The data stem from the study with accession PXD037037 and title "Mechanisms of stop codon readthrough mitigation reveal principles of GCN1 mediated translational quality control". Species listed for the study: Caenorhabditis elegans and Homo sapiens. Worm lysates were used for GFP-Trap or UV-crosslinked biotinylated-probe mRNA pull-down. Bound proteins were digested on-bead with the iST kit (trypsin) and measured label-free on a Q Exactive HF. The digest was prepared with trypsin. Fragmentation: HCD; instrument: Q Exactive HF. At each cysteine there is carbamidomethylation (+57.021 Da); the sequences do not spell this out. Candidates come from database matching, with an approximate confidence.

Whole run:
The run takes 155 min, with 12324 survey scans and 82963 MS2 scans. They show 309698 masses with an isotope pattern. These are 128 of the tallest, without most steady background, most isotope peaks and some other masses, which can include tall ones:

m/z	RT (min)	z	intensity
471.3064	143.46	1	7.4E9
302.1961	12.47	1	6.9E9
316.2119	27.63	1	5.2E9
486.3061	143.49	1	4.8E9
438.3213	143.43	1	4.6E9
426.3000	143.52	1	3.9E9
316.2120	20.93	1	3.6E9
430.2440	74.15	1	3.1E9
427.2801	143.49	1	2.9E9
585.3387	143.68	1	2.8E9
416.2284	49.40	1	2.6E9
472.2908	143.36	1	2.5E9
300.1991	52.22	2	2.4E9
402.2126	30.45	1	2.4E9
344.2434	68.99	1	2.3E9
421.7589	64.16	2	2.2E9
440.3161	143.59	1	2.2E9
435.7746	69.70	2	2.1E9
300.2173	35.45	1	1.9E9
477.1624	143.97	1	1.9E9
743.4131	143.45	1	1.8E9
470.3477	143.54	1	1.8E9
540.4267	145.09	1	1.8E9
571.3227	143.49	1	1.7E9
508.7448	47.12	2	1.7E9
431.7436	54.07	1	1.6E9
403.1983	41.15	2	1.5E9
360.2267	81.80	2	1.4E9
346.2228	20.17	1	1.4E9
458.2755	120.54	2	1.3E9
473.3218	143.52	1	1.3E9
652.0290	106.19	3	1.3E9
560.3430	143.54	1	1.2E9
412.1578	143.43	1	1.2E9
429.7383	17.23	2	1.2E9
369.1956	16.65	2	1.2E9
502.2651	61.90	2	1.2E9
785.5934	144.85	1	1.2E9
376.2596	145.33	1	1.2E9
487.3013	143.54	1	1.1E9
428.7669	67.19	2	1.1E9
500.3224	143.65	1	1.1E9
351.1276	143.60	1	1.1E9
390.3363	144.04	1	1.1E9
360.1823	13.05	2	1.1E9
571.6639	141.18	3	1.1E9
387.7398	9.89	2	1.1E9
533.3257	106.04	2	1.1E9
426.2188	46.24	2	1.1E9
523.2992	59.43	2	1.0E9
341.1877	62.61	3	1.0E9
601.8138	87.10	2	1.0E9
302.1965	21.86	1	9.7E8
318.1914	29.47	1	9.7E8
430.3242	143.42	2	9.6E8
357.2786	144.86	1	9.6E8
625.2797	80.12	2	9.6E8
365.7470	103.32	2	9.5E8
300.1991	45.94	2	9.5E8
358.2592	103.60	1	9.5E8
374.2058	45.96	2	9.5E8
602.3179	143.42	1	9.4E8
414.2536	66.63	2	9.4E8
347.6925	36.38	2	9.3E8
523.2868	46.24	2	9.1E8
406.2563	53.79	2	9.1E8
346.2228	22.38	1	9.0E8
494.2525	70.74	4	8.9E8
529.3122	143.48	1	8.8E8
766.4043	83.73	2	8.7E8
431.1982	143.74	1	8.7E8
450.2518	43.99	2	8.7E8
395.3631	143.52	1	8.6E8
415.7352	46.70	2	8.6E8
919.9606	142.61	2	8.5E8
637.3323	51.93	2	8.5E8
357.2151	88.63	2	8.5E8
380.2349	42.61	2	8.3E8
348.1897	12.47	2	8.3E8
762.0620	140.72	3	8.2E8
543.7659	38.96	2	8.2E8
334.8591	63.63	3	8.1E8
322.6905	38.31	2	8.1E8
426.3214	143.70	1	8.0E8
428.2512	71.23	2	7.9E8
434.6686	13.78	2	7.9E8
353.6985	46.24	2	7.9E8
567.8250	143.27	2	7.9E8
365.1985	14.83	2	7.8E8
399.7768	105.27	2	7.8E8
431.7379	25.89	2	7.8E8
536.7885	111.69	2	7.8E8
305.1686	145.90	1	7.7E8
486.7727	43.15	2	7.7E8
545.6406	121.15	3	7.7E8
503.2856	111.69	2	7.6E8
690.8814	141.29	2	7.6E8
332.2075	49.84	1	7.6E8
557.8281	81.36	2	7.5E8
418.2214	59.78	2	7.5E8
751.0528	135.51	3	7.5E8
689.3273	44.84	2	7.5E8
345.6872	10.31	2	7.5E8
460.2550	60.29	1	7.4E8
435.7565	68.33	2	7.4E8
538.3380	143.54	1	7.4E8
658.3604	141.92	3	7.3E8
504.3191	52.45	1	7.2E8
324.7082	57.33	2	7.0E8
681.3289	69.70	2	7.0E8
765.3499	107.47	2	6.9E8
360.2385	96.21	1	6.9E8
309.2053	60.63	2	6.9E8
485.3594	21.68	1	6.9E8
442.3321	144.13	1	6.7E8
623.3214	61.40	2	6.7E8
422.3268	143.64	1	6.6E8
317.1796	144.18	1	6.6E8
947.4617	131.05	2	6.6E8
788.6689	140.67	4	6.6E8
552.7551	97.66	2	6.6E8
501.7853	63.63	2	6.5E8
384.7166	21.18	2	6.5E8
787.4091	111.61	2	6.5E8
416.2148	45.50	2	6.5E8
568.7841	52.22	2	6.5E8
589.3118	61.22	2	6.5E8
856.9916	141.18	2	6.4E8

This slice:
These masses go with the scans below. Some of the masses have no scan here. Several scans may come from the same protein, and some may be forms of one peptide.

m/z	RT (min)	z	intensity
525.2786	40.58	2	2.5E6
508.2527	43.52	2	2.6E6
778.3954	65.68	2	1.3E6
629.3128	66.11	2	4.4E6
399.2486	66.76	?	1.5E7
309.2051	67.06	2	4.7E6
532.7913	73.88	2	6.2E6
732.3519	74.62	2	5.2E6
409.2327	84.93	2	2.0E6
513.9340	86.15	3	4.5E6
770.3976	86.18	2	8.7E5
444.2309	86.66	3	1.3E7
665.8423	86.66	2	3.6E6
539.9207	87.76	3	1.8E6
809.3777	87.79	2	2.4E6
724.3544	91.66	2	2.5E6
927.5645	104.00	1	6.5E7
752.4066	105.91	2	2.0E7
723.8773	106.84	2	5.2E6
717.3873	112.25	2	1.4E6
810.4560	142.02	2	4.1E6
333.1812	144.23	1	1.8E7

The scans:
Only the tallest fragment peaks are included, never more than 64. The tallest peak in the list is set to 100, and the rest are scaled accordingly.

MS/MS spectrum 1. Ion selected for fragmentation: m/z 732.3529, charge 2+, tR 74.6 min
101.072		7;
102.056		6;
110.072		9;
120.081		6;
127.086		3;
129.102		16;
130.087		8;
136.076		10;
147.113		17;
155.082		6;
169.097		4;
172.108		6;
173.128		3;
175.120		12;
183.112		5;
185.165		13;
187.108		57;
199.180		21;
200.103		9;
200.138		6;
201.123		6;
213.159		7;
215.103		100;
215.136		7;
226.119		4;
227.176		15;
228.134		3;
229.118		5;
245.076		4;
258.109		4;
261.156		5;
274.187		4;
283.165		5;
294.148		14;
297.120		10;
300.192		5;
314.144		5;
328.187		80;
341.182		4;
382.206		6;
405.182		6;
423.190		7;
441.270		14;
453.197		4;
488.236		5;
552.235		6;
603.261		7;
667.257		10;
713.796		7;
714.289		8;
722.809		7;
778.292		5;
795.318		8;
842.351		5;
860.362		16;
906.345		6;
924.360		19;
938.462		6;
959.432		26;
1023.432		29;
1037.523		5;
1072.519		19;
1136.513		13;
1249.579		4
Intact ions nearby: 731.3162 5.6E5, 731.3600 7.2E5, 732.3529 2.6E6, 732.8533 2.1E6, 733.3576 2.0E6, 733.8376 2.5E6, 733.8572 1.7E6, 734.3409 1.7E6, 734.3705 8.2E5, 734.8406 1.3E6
Proposed peptide: DVIIVEQDEEM[Oxidation]K, 99%
Annotation:
mz,ion
101.07,immonium Q
102.06,immonium E
129.10,y1-H2O
130.09,y1-NH3
147.11,y1
185.17,int VI-CO
187.11,a2
199.18,int II-CO
201.12,int VE-CO
213.16,int VI
215.10,b2
227.18,int II
229.12,int VE
245.08,int DE
258.11,int EQ
294.15,y2
300.19,a3
328.19,b3
405.18,y3-H2O
423.19,y3
441.27,b4
488.24,y4-CH4SO
552.24,y4
603.26,y5-CH4SO
667.26,y5
778.29,y6-NH3
795.32,y6
860.36,y7-CH4SO
906.35,y7-H2O
924.36,y7
959.43,y8-CH4SO
1023.43,y8
1072.52,y9-CH4SO
1136.51,y9

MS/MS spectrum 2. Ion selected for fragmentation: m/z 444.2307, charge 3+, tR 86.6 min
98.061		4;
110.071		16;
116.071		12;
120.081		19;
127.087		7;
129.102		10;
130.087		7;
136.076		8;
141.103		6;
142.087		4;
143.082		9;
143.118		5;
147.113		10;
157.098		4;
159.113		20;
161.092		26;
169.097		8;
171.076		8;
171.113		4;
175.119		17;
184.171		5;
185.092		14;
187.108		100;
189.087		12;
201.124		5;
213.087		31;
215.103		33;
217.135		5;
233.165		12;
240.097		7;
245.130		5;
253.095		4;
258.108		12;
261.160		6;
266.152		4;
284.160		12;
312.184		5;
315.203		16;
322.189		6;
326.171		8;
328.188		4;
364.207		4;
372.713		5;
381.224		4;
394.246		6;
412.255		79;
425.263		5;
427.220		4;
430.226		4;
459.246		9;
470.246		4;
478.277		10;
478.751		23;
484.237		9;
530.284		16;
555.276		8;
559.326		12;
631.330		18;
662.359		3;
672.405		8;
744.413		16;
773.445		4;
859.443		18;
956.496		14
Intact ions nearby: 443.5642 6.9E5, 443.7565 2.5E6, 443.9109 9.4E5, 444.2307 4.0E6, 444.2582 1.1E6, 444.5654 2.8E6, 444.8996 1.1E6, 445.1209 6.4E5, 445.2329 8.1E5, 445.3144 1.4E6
Proposed peptide: TSSVPDLTAHFR, 99%
Annotation:
mz,ion
110.07,immonium H
120.08,immonium F
161.09,a2
171.08,b2-H2O
175.12,y1
189.09,b2
258.11,b3-H2O
266.15,int SVP-H2O
284.16,int SVP
322.19,y2
326.17,int PDL
372.71,y6++
427.22,int PDLT
430.23,y7++
459.25,y3
478.75,y8++
530.28,y4
631.33,y5
744.41,y6
859.44,y7
956.50,y8

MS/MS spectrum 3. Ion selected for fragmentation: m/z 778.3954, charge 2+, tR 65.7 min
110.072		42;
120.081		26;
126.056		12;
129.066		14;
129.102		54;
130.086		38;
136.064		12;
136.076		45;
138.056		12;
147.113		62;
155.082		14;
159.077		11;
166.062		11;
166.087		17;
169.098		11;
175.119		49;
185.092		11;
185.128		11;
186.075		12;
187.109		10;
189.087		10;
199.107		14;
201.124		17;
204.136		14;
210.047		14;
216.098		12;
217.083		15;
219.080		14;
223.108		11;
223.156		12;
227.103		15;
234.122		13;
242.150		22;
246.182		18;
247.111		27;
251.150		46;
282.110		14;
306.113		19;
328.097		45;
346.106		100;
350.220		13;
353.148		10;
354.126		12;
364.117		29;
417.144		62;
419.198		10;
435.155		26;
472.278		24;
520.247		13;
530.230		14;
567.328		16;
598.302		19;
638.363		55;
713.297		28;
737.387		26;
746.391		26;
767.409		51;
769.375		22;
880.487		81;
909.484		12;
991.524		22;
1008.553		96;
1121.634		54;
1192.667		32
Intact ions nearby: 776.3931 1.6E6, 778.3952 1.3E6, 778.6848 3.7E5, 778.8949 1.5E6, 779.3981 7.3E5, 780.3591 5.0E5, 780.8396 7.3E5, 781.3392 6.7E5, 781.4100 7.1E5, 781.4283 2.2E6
Proposed peptide: ESM[Oxidation]ALQLEATYRK, 99%
Annotation:
mz,ion
129.10,y1-H2O
130.09,y1-NH3
136.08,immonium Y
147.11,y1
185.13,int AL
189.09,a2
217.08,b2
219.08,int M[Oxidation]A
242.15,int LQ
306.11,int SM[Oxidation]A
346.11,b3-H2O
364.12,b3
417.14,b4-H2O
419.20,int SM[Oxidation]AL
435.16,b4
530.23,b5-H2O
567.33,y4
638.36,y5
746.39,precursor-CH4SO++
767.41,y6
880.49,y7
991.52,y8-NH3
1008.55,y8
1121.63,y9
1192.67,y10

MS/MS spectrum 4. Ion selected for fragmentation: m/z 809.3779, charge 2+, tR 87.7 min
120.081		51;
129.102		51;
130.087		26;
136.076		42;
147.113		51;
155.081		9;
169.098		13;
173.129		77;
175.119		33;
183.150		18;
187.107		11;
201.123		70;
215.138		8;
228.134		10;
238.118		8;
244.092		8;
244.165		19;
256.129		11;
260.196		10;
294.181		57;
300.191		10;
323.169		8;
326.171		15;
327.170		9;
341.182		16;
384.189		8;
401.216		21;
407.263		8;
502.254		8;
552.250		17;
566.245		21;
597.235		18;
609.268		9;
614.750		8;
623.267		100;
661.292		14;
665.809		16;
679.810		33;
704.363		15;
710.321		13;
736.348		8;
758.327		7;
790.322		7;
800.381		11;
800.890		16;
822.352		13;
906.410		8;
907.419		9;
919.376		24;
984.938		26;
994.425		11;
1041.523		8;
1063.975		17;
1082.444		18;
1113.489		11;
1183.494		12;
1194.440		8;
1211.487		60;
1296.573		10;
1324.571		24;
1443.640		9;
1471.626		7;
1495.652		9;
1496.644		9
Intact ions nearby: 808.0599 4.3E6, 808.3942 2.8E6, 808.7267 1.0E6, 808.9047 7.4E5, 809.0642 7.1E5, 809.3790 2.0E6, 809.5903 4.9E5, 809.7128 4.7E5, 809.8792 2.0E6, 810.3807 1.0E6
Proposed peptide: RPYEDEEYEIFK, 99%
Annotation:
mz,ion
120.08,immonium F
129.10,y1-H2O
130.09,y1-NH3
136.08,immonium Y
147.11,y1
294.18,y2
407.26,y3
597.24,b9-H2O++
661.29,b5
790.32,b6
800.38,precursor-H2O++
800.89,precursor-H2O++ 13C
919.38,b7
1082.44,b8
1183.49,y9-H2O
1194.44,b9-NH3
1211.49,b9
1296.57,a10
1324.57,b10
1443.64,y11-H2O
1471.63,b11

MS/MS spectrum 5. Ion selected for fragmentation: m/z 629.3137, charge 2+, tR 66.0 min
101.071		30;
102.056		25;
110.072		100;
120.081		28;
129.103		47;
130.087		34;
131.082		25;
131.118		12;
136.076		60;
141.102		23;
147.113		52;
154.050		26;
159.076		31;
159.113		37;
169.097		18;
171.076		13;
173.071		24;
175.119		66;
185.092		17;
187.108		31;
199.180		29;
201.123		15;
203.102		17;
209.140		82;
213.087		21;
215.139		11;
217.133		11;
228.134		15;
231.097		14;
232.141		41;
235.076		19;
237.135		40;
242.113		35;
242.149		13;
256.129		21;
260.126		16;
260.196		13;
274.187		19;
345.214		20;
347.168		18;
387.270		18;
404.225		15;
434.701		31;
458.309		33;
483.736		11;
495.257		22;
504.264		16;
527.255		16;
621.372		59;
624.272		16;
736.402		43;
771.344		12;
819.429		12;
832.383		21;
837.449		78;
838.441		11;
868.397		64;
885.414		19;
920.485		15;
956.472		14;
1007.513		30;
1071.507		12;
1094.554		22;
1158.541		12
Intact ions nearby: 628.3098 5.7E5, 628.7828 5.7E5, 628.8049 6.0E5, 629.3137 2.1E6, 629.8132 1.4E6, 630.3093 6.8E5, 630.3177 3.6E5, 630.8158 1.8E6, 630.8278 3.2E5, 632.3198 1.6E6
Proposed peptide: VSSM[Oxidation]TDYALVR, 99%
Annotation:
mz,ion
136.08,immonium Y
159.11,a2
169.10,b2-H2O
175.12,y1
187.11,b2
256.13,b3-H2O
274.19,y2
387.27,y3
458.31,y4
483.74,y8-H2O++
527.26,y9-H2O++
621.37,y5
736.40,y6
819.43,y7-H2O
837.45,y7
920.49,y8-CH4SO
1007.51,y9-CH4SO
1071.51,y9
1094.55,y10-CH4SO
1158.54,y10

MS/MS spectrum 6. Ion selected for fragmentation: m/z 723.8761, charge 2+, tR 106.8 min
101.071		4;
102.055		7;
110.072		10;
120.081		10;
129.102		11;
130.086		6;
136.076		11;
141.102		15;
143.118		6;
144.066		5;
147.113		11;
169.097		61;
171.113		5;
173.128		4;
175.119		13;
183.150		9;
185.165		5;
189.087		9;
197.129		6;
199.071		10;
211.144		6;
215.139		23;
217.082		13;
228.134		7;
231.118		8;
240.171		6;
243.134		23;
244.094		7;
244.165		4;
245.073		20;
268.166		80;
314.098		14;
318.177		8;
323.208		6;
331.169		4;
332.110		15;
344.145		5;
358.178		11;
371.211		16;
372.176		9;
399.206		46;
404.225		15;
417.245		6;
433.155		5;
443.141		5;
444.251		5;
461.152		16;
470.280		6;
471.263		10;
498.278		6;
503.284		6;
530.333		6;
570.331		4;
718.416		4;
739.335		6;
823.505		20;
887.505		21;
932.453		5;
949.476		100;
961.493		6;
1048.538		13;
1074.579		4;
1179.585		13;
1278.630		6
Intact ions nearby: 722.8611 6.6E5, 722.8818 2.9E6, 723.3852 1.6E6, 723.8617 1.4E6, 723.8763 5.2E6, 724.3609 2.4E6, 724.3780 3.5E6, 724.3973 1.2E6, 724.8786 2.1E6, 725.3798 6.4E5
Proposed peptide: PAVMVPIYGDQTR, 99%
Annotation:
mz,ion
101.07,immonium Q
136.08,immonium Y
141.10,a2
143.12,int AV-CO
169.10,b2
171.11,int AV
175.12,y1
183.15,int PI-CO
197.13,int VP
211.14,int PI
231.12,int VM
240.17,a3
244.09,int DQ
268.17,b3
371.21,a4
399.21,b4
404.23,y3
470.28,a5
498.28,b5
739.34,y6
932.45,y8-NH3
949.48,y8
1048.54,y9
1179.59,y10

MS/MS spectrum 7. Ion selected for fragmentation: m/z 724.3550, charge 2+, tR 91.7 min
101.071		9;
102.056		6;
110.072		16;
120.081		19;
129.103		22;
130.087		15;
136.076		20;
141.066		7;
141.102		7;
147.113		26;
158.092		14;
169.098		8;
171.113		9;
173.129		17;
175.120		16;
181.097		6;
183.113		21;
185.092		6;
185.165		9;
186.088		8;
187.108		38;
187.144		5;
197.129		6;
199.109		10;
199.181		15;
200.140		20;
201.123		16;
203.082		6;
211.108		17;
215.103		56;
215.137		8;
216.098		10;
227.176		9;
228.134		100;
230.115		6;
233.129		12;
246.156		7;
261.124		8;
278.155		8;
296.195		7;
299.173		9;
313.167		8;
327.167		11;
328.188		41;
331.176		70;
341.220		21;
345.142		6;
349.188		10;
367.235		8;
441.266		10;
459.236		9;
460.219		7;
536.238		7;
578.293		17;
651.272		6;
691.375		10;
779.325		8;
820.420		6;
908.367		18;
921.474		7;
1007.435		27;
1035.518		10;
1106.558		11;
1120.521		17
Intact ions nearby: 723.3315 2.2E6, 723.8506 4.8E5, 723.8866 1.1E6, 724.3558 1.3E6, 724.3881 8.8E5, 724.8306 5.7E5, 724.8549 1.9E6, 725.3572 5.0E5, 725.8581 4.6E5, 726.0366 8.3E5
Against scan 1, this peptide measures about 16.00 Da lighter. The peaks in common include scan 1's b2, b3 and y1. Shifted by that mass: scan 1's y2 to 278.16, y4 to 536.24, y5 to 651.27, y6 to 779.33, y7 to 908.37.
Proposed peptide: DVIIVEQDEEMK, 99%
Annotation:
mz,ion
101.07,immonium Q
102.06,immonium E
129.10,y1-H2O
130.09,y1-NH3
147.11,y1
187.11,a2
215.10,b2
261.12,y2-NH3
278.16,y2
328.19,b3
536.24,y4
651.27,y5
779.33,y6
908.37,y7
1007.44,y8
1120.52,y9

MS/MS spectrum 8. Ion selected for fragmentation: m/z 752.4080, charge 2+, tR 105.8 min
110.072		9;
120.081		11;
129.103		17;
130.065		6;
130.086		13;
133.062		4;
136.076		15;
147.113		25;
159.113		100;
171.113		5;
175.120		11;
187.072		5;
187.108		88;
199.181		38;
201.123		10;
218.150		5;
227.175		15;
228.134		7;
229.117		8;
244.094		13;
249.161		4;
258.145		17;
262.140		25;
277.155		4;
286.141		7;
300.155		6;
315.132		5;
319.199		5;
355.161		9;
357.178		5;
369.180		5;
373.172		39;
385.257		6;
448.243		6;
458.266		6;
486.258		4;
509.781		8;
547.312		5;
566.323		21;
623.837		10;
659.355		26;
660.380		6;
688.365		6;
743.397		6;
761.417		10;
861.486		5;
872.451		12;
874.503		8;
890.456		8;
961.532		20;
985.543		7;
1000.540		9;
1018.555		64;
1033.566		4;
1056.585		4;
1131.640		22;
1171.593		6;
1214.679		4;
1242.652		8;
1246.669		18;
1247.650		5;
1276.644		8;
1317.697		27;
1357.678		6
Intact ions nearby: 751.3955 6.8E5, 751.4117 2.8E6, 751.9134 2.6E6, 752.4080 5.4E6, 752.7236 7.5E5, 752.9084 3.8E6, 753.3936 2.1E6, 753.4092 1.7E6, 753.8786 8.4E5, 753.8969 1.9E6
Proposed peptide: none found

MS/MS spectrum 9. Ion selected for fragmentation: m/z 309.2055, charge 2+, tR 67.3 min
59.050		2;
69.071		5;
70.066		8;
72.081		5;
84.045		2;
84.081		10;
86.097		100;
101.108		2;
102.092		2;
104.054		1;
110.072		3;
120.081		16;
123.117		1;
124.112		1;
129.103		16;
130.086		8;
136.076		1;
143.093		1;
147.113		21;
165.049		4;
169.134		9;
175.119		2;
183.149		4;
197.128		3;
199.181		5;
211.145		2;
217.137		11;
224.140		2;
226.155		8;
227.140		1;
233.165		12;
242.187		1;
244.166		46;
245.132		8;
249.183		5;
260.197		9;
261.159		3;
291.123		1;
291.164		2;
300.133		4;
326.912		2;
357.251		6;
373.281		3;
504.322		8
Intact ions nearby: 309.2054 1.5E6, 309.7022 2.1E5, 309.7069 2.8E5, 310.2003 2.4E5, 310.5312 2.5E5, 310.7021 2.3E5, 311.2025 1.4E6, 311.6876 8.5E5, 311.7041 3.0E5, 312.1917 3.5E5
Proposed peptide: unassigned

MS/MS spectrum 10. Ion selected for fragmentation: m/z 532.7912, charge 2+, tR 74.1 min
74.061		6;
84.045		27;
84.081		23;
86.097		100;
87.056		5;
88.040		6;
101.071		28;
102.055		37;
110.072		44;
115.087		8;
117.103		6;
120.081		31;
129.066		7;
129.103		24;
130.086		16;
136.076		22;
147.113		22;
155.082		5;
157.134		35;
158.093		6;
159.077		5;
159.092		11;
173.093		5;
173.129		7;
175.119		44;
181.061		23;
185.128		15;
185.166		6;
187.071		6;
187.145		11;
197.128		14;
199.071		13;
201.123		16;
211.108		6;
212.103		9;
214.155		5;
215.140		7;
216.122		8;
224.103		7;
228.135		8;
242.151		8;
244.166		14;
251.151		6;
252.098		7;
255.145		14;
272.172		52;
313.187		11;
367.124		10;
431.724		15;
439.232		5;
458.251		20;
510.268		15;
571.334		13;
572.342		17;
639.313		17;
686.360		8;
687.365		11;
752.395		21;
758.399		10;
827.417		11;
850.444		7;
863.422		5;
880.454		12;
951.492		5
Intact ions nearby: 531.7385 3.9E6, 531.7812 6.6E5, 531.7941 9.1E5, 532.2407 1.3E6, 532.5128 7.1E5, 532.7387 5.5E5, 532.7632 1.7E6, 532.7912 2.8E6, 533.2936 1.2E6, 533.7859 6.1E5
Proposed peptide: ALQLEATYR, 99%
Annotation:
mz,ion
74.06,immonium T
84.05,immonium E-H2O
86.10,immonium L/I
101.07,immonium Q
102.06,immonium E
136.08,immonium Y
157.13,a2
158.09,y1-NH3
175.12,y1
185.13,b2
313.19,b3
431.72,y7-H2O++
439.23,y3
510.27,y4
639.31,y5
752.40,y6
863.42,y7-NH3
880.45,y7

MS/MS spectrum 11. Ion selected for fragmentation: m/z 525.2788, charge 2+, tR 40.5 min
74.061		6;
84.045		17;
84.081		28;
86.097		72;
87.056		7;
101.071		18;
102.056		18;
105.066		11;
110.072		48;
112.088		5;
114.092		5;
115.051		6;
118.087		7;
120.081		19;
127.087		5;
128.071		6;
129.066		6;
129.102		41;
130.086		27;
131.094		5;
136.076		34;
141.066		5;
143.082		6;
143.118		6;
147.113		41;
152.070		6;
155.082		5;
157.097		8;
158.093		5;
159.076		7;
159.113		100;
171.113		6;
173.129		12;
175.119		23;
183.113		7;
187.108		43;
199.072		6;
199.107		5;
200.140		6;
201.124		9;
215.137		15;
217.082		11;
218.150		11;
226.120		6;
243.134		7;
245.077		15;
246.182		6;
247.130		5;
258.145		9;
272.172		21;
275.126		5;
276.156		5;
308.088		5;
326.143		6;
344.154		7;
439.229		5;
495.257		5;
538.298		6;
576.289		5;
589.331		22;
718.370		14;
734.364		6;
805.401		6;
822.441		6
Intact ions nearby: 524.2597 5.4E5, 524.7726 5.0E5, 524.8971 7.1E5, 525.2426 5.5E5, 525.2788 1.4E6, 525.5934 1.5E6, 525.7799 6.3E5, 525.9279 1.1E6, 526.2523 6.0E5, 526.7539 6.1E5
Proposed peptide: no reliable match

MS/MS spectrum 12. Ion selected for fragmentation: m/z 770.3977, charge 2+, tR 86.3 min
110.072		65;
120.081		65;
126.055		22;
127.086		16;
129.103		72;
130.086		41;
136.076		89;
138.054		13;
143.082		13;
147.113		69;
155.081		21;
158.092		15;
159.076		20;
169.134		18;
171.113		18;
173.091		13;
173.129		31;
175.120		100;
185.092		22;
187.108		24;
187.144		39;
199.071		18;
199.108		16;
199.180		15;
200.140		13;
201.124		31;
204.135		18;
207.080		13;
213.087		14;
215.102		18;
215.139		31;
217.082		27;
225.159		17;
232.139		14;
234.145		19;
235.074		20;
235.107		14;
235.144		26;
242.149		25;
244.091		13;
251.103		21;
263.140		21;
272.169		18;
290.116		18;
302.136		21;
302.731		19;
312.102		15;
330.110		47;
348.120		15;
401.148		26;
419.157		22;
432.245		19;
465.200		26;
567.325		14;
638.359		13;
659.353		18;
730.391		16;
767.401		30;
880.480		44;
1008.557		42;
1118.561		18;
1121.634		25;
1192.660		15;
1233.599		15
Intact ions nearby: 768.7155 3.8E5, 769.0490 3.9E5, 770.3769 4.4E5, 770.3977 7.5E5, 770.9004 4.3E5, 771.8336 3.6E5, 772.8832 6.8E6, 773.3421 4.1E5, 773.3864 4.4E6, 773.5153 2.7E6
Relative to scan 3, the neutral mass is about 16.00 Da lighter. The peaks in common include scan 3's y1, y4, y5, y6, y7, y8, y9 and y10. Shifted by that mass: scan 3's b3 to 348.12, b4 to 419.16.
Proposed peptide: ESMALQLEATYRK, 99%
Annotation:
mz,ion
129.10,y1-H2O
130.09,y1-NH3
136.08,immonium Y
147.11,y1
199.07,b2-H2O
217.08,b2
290.12,int SMA
302.14,int EAT
330.11,b3-H2O
348.12,b3
401.15,b4-H2O
419.16,b4
567.33,y4
638.36,y5
767.40,y6
880.48,y7
1008.56,y8
1121.63,y9
1192.66,y10

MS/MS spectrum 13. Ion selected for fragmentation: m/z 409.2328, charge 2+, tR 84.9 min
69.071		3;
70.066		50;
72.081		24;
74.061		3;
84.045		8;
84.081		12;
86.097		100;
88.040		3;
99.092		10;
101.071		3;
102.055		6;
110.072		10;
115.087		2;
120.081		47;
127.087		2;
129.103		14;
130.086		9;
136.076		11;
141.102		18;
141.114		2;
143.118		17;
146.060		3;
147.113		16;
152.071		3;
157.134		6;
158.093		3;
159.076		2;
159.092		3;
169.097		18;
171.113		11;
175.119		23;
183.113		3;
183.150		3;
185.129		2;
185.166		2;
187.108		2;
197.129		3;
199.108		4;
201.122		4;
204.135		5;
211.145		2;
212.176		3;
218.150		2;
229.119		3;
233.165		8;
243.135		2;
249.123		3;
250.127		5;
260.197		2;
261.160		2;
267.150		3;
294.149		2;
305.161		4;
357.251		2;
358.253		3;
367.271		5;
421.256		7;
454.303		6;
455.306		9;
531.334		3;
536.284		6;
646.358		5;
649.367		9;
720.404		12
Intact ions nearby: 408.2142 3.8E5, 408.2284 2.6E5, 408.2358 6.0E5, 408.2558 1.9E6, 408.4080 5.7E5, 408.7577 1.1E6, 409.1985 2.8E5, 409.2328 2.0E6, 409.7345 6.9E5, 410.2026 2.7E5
Proposed peptide: PAIDVFR, 98%
Annotation:
mz,ion
70.07,immonium P
72.08,immonium V
86.10,immonium L/I
88.04,immonium D
120.08,immonium F
141.10,a2
157.13,int AI-CO
158.09,y1-NH3
169.10,b2
175.12,y1
185.13,int AI
201.12,int ID-CO
229.12,int ID
305.16,y2-NH3
421.26,y3
536.28,y4
649.37,y5
720.40,y6

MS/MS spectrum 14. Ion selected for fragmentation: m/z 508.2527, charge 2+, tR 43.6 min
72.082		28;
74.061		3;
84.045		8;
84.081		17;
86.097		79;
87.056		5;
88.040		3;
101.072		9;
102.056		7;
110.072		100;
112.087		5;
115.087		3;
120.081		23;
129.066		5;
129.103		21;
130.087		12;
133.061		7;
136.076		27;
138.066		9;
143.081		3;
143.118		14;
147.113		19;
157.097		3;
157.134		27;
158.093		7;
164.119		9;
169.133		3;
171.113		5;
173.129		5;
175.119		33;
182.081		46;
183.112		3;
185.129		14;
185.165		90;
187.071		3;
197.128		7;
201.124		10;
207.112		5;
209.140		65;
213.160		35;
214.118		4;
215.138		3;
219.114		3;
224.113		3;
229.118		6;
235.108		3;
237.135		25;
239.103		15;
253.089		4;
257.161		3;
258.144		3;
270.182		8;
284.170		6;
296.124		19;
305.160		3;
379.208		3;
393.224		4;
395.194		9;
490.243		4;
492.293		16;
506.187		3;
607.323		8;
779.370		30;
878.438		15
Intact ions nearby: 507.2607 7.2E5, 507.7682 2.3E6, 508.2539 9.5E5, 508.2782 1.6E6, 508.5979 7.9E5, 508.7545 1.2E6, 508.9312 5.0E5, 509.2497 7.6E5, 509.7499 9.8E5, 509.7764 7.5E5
Proposed peptide: HVGDDFAVR, 99%
Annotation:
mz,ion
72.08,immonium V
88.04,immonium D
110.07,immonium H
112.09,immonium R-NH3
120.08,immonium F
158.09,y1-NH3
175.12,y1
209.14,a2
237.14,b2
257.16,y2-NH3
492.29,y4
607.32,y5
779.37,y7
878.44,y8

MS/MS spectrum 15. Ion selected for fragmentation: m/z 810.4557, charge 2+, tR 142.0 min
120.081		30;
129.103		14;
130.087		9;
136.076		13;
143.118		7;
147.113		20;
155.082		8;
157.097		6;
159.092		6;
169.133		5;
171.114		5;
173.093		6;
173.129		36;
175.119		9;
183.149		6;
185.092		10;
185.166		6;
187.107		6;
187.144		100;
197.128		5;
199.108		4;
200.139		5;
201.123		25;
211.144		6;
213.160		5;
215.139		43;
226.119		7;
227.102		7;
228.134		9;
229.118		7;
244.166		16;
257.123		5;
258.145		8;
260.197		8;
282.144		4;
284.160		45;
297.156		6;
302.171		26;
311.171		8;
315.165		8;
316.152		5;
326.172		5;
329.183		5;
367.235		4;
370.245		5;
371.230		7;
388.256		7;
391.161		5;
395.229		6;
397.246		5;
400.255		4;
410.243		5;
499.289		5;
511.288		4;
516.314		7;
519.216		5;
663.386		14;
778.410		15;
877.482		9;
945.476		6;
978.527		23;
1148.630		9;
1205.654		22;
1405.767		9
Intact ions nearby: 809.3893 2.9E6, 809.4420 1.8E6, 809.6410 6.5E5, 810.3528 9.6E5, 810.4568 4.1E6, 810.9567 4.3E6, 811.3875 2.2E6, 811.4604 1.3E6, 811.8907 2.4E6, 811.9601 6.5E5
Proposed peptide: TISIGGITVDFQQIK, 99%
Annotation:
mz,ion
120.08,immonium F
129.10,y1-H2O
130.09,y1-NH3
143.12,int IG-CO
147.11,y1
171.11,int IG
173.13,int IS-CO
187.14,a2
197.13,b2-H2O
201.12,int IS
215.14,b2
228.13,int IGG
257.12,int QQ
258.15,int SIG
260.20,y2
284.16,b3-H2O
302.17,b3
315.17,int SIGG
316.15,int TVD
329.18,int GGIT
370.25,y3-H2O
371.23,y3-NH3
388.26,y3
391.16,int DFQ
397.25,b4-H2O
499.29,y4-NH3
511.29,b6-H2O
516.31,y4
663.39,y5
778.41,y6
877.48,y7
978.53,y8
1148.63,y10
1205.65,y11
1405.77,y13

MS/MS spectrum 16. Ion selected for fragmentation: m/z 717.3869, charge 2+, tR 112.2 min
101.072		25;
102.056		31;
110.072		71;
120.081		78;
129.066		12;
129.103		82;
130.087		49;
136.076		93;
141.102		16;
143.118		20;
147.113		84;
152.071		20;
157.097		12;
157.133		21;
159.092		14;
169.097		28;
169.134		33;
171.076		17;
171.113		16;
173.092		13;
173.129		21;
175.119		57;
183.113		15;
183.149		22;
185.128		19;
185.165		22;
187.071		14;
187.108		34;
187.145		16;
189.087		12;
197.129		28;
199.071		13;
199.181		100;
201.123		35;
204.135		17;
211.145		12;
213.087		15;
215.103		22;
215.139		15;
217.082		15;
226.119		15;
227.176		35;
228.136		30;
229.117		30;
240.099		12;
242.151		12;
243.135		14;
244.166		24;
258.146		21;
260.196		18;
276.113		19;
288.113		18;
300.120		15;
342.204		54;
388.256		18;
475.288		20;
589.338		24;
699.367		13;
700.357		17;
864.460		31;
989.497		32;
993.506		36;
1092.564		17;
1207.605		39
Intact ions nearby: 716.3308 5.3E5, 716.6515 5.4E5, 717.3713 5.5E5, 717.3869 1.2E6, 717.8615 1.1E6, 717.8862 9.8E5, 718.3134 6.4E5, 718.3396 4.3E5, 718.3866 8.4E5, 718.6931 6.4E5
Proposed peptide: ILDVEFQNSGALK, 99%
Annotation:
mz,ion
101.07,immonium Q
102.06,immonium E
120.08,immonium F
129.10,y1-H2O
130.09,y1-NH3
147.11,y1
199.18,a2
227.18,b2
242.15,int GAL
260.20,y2
342.20,b3
388.26,y4
475.29,y5
589.34,y6
699.37,b6-H2O
700.36,y7-NH3
864.46,y8
993.51,y9
1092.56,y10
1207.61,y11

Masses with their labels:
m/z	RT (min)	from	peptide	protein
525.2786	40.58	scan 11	unassigned	-
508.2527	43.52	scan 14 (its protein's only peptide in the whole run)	HVGDDFAVR	svop-1 (rests on one peptide)
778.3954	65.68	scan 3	ESM[Oxidation]ALQLEATYRK	asb-2
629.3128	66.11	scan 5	VSSM[Oxidation]TDYALVR	Uncharacterized protein (A5Z2W3)
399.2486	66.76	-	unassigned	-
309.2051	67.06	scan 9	unassigned	-
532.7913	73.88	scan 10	ALQLEATYR	asb-2
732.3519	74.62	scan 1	DVIIVEQDEEM[Oxidation]K	ugt-26
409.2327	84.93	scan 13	PAIDVFR	ints-5
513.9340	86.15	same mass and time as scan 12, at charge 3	ESMALQLEATYRK	asb-2
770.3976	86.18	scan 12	ESMALQLEATYRK	asb-2
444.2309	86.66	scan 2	TSSVPDLTAHFR	Uncharacterized protein (A5Z2W3)
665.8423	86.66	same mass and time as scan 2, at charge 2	TSSVPDLTAHFR	Uncharacterized protein (A5Z2W3)
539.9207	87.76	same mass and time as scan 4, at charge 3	RPYEDEEYEIFK	hrpc-1
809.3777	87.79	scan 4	RPYEDEEYEIFK	hrpc-1
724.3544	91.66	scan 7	DVIIVEQDEEMK	ugt-26
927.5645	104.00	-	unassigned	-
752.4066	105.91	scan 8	unassigned	-
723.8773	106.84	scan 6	PAVMVPIYGDQTR	ugt-26
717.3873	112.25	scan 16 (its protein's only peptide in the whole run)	ILDVEFQNSGALK	pars-2 (rests on one peptide)
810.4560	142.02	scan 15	TISIGGITVDFQQIK	ugt-26
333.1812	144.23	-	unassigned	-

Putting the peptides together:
- Scans 1, 6, 7 and 15: 3 peptides of UDP-glucuronosyltransferase (ugt-26, H2KYQ0). These scans cover residues 75-86, 271-285 and 393-405 of its 529 residues.
- Scans 2 and 5: 2 peptides of Uncharacterized protein (CELE_R13H4.2, A5Z2W3). These scans cover residues 2-12 and 34-45 of its 225 residues.
- Scans 3, 10 and 12: 2 peptides of ATP synthase F(0) complex subunit B2, mitochondrial (asb-2, Q19126). These scans cover residues 226-238 of its 305 residues.